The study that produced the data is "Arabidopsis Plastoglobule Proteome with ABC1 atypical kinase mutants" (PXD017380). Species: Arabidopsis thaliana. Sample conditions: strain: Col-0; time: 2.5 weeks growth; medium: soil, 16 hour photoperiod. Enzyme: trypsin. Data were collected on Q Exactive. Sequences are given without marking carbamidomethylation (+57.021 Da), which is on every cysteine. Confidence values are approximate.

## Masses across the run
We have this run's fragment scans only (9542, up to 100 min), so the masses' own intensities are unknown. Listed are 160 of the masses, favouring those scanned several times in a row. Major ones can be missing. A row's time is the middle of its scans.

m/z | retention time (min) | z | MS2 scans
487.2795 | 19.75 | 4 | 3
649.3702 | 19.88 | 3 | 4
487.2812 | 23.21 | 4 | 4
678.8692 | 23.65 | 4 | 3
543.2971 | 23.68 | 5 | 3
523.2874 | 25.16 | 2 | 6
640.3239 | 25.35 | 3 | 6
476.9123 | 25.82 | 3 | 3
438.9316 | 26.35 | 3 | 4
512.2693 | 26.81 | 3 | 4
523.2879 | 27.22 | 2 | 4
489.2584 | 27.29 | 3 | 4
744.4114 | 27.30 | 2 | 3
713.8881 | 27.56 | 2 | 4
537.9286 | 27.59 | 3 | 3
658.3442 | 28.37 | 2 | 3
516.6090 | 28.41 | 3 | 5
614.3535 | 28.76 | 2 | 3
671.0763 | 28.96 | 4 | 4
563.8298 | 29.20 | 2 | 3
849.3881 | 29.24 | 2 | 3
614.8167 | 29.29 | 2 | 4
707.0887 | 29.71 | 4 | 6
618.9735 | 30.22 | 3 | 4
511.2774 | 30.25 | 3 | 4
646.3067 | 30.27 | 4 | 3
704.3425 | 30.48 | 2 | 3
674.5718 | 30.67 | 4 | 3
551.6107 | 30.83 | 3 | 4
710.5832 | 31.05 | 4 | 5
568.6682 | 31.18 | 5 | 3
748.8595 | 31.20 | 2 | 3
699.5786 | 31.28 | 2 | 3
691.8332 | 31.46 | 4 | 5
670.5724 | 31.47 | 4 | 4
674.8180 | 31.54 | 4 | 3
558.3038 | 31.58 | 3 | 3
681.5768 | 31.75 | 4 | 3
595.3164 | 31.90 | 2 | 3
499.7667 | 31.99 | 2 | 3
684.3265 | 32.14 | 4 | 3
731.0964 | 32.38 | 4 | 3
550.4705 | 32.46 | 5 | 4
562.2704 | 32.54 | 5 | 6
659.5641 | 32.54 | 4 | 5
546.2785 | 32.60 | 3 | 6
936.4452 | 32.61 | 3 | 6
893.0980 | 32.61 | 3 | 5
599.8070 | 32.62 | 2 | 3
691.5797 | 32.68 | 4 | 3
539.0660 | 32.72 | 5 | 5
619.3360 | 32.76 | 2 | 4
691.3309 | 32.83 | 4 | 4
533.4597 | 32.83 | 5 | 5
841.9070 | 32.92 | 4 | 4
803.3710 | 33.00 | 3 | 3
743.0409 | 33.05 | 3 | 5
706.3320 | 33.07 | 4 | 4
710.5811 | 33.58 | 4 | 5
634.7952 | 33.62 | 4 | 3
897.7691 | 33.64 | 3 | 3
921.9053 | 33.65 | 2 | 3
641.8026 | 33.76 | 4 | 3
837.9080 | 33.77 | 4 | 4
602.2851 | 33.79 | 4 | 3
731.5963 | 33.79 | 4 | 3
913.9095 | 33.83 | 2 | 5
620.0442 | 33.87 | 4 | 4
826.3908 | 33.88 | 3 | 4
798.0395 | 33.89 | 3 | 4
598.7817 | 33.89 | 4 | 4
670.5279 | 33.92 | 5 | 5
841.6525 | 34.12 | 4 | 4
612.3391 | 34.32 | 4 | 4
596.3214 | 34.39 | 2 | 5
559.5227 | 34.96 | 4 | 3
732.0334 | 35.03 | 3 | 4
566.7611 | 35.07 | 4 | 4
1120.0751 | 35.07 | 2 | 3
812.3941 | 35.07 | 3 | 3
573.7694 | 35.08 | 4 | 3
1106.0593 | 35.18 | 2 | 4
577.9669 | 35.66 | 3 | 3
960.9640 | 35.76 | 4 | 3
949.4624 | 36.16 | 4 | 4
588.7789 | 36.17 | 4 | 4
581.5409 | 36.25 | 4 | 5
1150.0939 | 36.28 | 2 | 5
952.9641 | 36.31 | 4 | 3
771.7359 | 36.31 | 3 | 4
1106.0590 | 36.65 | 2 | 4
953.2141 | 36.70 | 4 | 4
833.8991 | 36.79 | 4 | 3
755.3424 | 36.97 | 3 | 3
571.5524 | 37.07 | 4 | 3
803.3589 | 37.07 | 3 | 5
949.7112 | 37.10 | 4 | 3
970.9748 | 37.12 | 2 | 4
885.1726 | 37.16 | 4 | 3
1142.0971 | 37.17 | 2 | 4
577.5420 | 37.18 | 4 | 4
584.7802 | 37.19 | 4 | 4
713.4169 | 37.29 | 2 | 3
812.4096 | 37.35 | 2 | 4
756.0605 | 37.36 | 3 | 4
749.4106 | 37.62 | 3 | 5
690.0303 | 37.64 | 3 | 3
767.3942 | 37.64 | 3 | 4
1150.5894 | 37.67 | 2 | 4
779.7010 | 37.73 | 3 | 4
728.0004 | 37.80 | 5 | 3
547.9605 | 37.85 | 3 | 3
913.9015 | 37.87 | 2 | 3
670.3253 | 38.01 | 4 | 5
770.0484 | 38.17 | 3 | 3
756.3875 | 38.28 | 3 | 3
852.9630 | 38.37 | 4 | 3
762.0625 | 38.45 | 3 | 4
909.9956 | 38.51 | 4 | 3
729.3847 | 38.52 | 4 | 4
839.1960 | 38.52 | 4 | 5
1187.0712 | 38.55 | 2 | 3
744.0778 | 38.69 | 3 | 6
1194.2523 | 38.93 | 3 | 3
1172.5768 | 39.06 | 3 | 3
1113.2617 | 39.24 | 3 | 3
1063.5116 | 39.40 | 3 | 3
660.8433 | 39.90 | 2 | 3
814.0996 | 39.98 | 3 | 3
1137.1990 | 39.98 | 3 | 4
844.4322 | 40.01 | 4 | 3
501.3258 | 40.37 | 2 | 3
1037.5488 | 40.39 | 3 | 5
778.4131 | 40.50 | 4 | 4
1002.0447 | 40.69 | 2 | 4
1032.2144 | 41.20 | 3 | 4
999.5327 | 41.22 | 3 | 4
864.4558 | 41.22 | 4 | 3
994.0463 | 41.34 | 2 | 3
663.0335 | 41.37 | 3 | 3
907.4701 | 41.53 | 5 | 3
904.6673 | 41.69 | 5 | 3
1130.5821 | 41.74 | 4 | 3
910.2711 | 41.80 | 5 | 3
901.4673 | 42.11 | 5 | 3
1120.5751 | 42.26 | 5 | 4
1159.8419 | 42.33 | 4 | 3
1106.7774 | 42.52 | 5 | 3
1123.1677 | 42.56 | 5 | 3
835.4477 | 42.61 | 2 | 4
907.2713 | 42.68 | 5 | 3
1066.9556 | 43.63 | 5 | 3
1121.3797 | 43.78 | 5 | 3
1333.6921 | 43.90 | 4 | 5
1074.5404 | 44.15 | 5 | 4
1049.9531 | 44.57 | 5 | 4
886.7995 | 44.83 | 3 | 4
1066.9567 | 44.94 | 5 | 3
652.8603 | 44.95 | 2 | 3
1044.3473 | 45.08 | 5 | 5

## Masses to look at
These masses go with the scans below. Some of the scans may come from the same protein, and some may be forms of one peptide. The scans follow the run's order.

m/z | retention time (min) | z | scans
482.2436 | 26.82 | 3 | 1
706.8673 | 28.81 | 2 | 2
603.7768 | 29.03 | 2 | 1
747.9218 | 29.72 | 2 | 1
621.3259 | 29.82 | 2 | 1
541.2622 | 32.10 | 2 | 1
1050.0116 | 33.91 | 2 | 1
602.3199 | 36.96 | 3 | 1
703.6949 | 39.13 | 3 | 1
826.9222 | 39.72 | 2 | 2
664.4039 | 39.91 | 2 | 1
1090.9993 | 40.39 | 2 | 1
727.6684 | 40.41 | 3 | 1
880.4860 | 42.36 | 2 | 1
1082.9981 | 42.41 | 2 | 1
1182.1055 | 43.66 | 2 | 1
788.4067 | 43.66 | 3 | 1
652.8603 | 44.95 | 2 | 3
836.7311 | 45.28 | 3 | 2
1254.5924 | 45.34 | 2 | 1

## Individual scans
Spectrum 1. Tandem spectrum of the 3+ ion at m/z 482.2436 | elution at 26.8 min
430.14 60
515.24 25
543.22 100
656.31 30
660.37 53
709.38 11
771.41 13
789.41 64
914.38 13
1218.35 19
Interpreted peaks:
660.37	y5+
789.41	y6+ +E
430.14	b3+ +H(ox)M(ox)E
543.22	b4+ +I
656.31	b5+ +I
771.41	y6-H2O+
Peptide: H(ox)M(ox)EIIEEIDKR
Confidence: 75%
Protein: Alpha-glucan phosphorylase 2, cytosolic (PHS2, Q9SD76), if the peptide is right

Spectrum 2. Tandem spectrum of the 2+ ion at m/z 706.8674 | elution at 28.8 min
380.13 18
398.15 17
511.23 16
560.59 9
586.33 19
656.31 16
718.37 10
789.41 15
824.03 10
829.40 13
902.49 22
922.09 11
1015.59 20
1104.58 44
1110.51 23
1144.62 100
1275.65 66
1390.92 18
Interpreted peaks:
789.41	y6+
902.49	y7+ +I
1015.59	y8+ +I
1144.62	y9+ +E
1275.65	y10+ +M
398.15	b3+ +HME
511.23	b4+ +I
1110.51	b9+
380.13	b3-H2O+
Peptide: HMEIIEEIDKR
Confidence: 99%
Protein: Alpha-glucan phosphorylase 2, cytosolic (PHS2, Q9SD76)

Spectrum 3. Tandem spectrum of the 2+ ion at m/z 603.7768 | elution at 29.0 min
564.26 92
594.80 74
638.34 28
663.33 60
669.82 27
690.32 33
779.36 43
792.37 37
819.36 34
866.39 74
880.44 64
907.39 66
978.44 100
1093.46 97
Interpreted peaks:
564.26	y5+
663.33	y6+ +V
792.37	y7+ +E
907.39	y8+ +D
978.44	y9+ +A
1093.46	y10+ +D
Peptide: LDADEVMSGNR
Confidence: 99%
Protein: Probable transmembrane GTPase FZO-like, chloroplastic (FZL, Q1KPV0)

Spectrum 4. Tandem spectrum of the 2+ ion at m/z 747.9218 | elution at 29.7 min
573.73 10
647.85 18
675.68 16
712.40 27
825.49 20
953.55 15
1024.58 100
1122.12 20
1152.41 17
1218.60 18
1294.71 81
Interpreted peaks:
712.40	y6+
825.49	y7+ +L
953.55	y8+ +Q
1024.58	y9+ +A
1294.71	y12+ +NGV
647.85	y12++
1218.60	b12-NH3+
Peptide: TVNGVAQLHSDILK
Confidence: 90%
Protein: Alpha-glucan phosphorylase 2, cytosolic (PHS2, Q9SD76)

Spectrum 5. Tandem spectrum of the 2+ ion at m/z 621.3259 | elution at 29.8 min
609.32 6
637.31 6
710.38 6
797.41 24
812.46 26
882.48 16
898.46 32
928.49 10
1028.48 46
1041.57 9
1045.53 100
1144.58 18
Interpreted peaks:
609.32	y5+
710.38	y6+ +T
797.41	y7+ +S
898.46	y8+ +T
1045.53	y9+ +F
1144.58	y10+ +V
1028.48	y9-NH3+
Peptide: PVFTSTEVYAK
Confidence: 99%
Protein: Heat shock 70 kDa protein 17 (HSP70-17, F4JMJ1)

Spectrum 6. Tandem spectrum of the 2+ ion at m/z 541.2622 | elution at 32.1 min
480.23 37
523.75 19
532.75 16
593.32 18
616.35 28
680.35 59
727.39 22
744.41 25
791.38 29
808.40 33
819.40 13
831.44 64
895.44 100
Interpreted peaks:
480.23	y3+ +M(ox)WK
593.32	y4+ +L
680.35	y5+ +S
808.40	y6+ +Q
895.44	y7+ +S
616.35	y5-CH4SO+
744.41	y6-CH4SO+
791.38	y6-NH3+
831.44	y7-CH4SO+
532.75	p-NH3++
Peptide: WSQSLM(ox)WK
Confidence: 99%
Protein: Alpha-glucan phosphorylase 2, cytosolic (PHS2, Q9SD76)

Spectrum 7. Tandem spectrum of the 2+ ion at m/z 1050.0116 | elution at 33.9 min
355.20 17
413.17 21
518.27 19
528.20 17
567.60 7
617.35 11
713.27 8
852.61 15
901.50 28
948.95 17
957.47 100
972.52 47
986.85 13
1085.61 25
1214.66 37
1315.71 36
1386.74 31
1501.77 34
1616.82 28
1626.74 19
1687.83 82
Interpreted peaks:
518.27	y4+
617.35	y5+ +V
901.50	y8+ +GNI
972.52	y9+ +A
1085.61	y10+ +I
1214.66	y11+ +E
1315.71	y12+ +T
1386.74	y13+ +A
1501.77	y14+ +D
1616.82	y15+ +D
1687.83	y16+ +A
957.47	y18++ +PE
713.27	b7+
948.95	y18-NH3++
528.20	int PEADD
Peptide: ANPEADDATEIAGNIVYHAK
Confidence: 99%
Protein: Alpha-glucan phosphorylase 2, cytosolic (PHS2, Q9SD76)

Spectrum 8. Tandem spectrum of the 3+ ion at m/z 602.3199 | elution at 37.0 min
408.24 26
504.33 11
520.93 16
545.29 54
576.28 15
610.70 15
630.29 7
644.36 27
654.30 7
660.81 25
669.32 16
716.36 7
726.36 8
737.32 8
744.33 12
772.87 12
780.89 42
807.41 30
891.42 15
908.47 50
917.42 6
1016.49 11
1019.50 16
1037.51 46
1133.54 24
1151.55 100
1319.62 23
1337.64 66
Interpreted peaks:
545.29	y4+
644.36	y5+ +V
807.41	y6+ +Y
908.47	y7+ +T
1037.51	y8+ +E
1151.55	y9+ +N
576.28	y9++
1337.64	y10+ +W
669.32	y10++
1019.50	y8-H2O+
1133.54	y9-H2O+
1319.62	y10-H2O+
660.81	y10-NH3++
780.89	y12-H2O++
Peptide: LIQLWNETYVHFNK
Confidence: 99%
Protein: Alpha-glucan phosphorylase 2, cytosolic (PHS2, Q9SD76)

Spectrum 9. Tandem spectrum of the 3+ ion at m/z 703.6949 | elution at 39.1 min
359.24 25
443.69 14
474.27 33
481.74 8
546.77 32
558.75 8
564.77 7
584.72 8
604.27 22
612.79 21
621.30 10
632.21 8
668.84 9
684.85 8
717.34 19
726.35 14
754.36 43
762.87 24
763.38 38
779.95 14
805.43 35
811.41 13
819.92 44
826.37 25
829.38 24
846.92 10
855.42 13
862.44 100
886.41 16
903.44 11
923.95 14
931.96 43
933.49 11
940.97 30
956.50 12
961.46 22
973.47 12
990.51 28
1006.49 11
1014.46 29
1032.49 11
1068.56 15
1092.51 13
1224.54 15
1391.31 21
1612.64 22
Interpreted peaks: none made
Peptide: unidentified

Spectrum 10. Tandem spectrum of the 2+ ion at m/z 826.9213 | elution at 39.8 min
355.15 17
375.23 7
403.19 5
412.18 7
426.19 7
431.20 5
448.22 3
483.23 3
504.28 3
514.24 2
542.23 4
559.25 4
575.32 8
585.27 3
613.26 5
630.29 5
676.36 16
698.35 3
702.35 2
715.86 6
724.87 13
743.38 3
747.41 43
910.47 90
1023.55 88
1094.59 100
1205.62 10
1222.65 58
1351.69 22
Interpreted peaks:
375.23	y3+ +SLR
504.28	y4+ +E
575.32	y5+ +A
676.36	y6+ +T
747.41	y7+ +A
910.47	y8+ +Y
1023.55	y9+ +L
1094.59	y10+ +A
1222.65	y11+ +Q
1351.69	y12+ +E
724.87	y13++ +P
431.20	b4+
559.25	b5+ +Q
630.29	b6+ +A
743.38	b7+ +L
1205.62	y11-NH3+
715.86	y13-H2O++
542.23	b5-NH3+
613.26	b6-NH3+
702.35	int PEQALY
Peptide: FGPEQALYATAESLR
Confidence: 99%
Protein: Alpha-glucan phosphorylase 2, cytosolic (PHS2, Q9SD76)

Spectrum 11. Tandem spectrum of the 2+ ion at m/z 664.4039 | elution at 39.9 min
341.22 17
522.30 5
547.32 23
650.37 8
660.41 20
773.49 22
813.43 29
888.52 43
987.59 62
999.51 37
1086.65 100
Interpreted peaks:
547.32	y5+
660.41	y6+ +I
773.49	y7+ +L
888.52	y8+ +D
987.59	y9+ +V
1086.65	y10+ +V
Peptide: LQVVDLIGTTLR
Confidence: 99%
Protein: Probable transmembrane GTPase FZO-like, chloroplastic (FZL, Q1KPV0)

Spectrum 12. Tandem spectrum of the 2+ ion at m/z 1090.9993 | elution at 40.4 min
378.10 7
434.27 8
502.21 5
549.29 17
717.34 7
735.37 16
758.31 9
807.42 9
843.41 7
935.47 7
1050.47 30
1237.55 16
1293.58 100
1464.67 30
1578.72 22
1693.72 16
Interpreted peaks:
549.29	y5+
735.37	y6+ +W
1050.47	y9+ +DEA
1293.58	y11+ +GW
758.31	b7-NH3+
Peptide: LLM(ox)DDNGLGWDEAWDVTSK
Confidence: 60%
Protein: Alpha-glucan phosphorylase 2, cytosolic (PHS2, Q9SD76), if the peptide is right

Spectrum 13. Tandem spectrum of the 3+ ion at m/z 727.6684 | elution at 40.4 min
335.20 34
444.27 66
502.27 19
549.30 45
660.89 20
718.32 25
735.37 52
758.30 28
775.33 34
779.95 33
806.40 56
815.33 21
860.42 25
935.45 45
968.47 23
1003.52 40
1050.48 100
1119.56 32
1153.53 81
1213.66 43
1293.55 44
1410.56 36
Interpreted peaks:
549.30	y5+
735.37	y6+ +W
806.40	y7+ +A
935.45	y8+ +E
1050.48	y9+ +D
775.33	b7+
758.30	b7-NH3+
Peptide: LLM(ox)DDNGLGWDEAWDVTSK
Confidence: 90%
Protein: Alpha-glucan phosphorylase 2, cytosolic (PHS2, Q9SD76)

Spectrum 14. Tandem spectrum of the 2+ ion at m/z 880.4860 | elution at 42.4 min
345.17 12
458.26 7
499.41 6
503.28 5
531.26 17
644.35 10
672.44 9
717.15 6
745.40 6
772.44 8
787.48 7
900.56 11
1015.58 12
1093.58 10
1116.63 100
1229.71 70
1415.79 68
Interpreted peaks:
672.44	y6+
787.48	y7+ +D
900.56	y8+ +L
1015.58	y9+ +D
1116.63	y10+ +T
1229.71	y11+ +I
1415.79	y12+ +W
772.44	y13++ +K
531.26	b4+
644.35	b5+ +I
745.40	b6+ +T
Peptide: TDKWITDLDLLTGLR
Confidence: 99%
Protein: Alpha-glucan phosphorylase 2, cytosolic (PHS2, Q9SD76)

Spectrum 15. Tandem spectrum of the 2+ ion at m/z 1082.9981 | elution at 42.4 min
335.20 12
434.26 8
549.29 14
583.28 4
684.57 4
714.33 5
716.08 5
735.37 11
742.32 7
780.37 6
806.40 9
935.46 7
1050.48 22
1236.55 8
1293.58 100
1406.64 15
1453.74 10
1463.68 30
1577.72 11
Relative to scan 13, this peptide measures about 16.00 Da lighter. Recurring here: scan 13's y5+, y6+, y7+, y8+ and y9+.
Interpreted peaks:
434.26	y4+
549.29	y5+ +D
735.37	y6+ +W
806.40	y7+ +A
935.46	y8+ +E
1050.48	y9+ +D
1236.55	y10+ +W
1293.58	y11+ +G
1406.64	y12+ +L
1463.68	y13+ +G
1577.72	y14+ +N
780.37	y14-H2O++
742.32	b7-NH3+
Peptide: LLMDDNGLGWDEAWDVTSK
Confidence: 99%
Protein: Alpha-glucan phosphorylase 2, cytosolic (PHS2, Q9SD76)

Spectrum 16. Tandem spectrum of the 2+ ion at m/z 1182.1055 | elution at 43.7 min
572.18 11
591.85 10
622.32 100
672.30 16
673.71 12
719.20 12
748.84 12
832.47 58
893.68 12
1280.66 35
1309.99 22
Interpreted peaks:
622.32	y6+
832.47	y8+ +PI
1280.66	y12+
672.30	b6+
Peptide: WVDGDVVQALAYDVPIPGYGTK
Confidence: 60%
Protein: Alpha-glucan phosphorylase 2, cytosolic (PHS2, Q9SD76), if the peptide is right

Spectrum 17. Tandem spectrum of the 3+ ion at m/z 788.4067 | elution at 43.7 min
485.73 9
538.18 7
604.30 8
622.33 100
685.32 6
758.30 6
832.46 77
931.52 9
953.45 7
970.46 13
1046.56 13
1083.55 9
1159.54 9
Interpreted peaks:
622.33	y6+
832.46	y8+ +PI
931.52	y9+ +V
1046.56	y10+ +D
970.46	b9+
1083.55	b10+ +L
604.30	y6-H2O+
953.45	b9-NH3+
Peptide: WVDGDVVQALAYDVPIPGYGTK
Confidence: 90%
Protein: Alpha-glucan phosphorylase 2, cytosolic (PHS2, Q9SD76)

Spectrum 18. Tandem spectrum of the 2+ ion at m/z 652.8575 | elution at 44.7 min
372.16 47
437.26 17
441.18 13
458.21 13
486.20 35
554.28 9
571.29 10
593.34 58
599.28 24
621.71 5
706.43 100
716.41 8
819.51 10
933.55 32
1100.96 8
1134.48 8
Interpreted peaks:
593.34	y5+
706.43	y6+ +L
819.51	y7+ +I
933.55	y8+ +N
372.16	b3+ +(pyro)-QLM(ox)
486.20	b4+ +N
599.28	b5+ +I
458.21	a4+
Peptide: (pyro)-QLM(ox)NILGVVYR
Confidence: 90%
Protein: Alpha-glucan phosphorylase 2, cytosolic (PHS2, Q9SD76)

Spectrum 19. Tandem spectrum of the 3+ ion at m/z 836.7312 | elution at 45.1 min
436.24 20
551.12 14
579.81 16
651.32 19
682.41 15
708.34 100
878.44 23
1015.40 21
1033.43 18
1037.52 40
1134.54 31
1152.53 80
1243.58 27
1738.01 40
Interpreted peaks:
436.24	y4+
651.32	y6+ +NT
708.34	y7+ +G
1037.52	y10+ +SLE
1152.53	y11+ +D
1033.43	b10+
1243.58	b12+ +PL
1015.40	b10-H2O+
Peptide: SGVFGSYDYGPLLDSLEGNTGFGR
Confidence: 90%
Protein: Alpha-glucan phosphorylase 2, cytosolic (PHS2, Q9SD76)

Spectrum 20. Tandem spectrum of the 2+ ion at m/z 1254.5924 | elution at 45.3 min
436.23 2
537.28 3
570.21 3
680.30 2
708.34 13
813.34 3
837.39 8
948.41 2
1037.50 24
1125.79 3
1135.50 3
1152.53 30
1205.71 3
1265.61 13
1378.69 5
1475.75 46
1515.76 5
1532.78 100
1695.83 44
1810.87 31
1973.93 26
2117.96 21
The same neutral mass as scan 19, in a different charge state and at about the same time. The peaks in common include scan 19's y4+, y7+, y10+ and y11+.
Interpreted peaks:
436.23	y4+
537.28	y5+ +T
708.34	y7+ +GN
837.39	y8+ +E
1037.50	y10+ +SL
1152.53	y11+ +D
1265.61	y12+ +L
1378.69	y13+ +L
1475.75	y14+ +P
1532.78	y15+ +G
1695.83	y16+ +Y
1810.87	y17+ +D
1973.93	y18+ +Y
2117.96	y20+ +GS
813.34	b8+
1135.50	y11-NH3+
1515.76	y15-NH3+
680.30	b7-H2O+
Peptide: SGVFGSYDYGPLLDSLEGNTGFGR
Confidence: 99%
Protein: Alpha-glucan phosphorylase 2, cytosolic (PHS2, Q9SD76)

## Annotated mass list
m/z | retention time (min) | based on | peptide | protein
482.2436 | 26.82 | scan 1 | H(ox)M(ox)EIIEEIDKR (uncertain) | PHS2, if the peptide is right
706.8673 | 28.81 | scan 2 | HMEIIEEIDKR | PHS2
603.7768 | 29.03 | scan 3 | LDADEVMSGNR | FZL
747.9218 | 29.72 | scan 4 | TVNGVAQLHSDILK | PHS2
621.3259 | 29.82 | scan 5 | PVFTSTEVYAK | HSP70-17
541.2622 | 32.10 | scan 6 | WSQSLM(ox)WK | PHS2
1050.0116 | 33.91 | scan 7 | ANPEADDATEIAGNIVYHAK | PHS2
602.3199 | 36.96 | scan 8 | LIQLWNETYVHFNK | PHS2
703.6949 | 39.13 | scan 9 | unknown | -
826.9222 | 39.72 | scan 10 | FGPEQALYATAESLR | PHS2
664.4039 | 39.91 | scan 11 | LQVVDLIGTTLR | FZL
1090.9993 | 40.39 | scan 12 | LLM(ox)DDNGLGWDEAWDVTSK (uncertain) | PHS2, if the peptide is right
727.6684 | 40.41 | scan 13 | LLM(ox)DDNGLGWDEAWDVTSK | PHS2
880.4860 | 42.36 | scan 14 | TDKWITDLDLLTGLR | PHS2
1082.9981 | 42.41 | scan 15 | LLMDDNGLGWDEAWDVTSK | PHS2
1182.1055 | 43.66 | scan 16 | WVDGDVVQALAYDVPIPGYGTK (uncertain) | PHS2, if the peptide is right
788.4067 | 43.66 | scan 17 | WVDGDVVQALAYDVPIPGYGTK | PHS2
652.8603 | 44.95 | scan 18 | (pyro)-QLM(ox)NILGVVYR | PHS2
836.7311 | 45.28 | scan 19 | SGVFGSYDYGPLLDSLEGNTGFGR | PHS2
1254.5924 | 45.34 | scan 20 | SGVFGSYDYGPLLDSLEGNTGFGR | PHS2

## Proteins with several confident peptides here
- Scans 2, 4, 6, 7, 8, 10, 13, 14, 15, 17, 18, 19 and 20: 11 peptides of Alpha-glucan phosphorylase 2, cytosolic (PHS2, Q9SD76). These scans cover residues 20-39, 49-63, 66-79, 219-240, 354-372, 389-396, 401-411, 454-467, 512-526, 580-590 and 752-775 of its 841 residues. Scans 1, 12 and 16 may belong here too.
- Scans 3 and 11: 2 peptides of Probable transmembrane GTPase FZO-like, chloroplastic (FZL, Q1KPV0). These scans cover residues 85-95 and 647-658 of its 912 residues.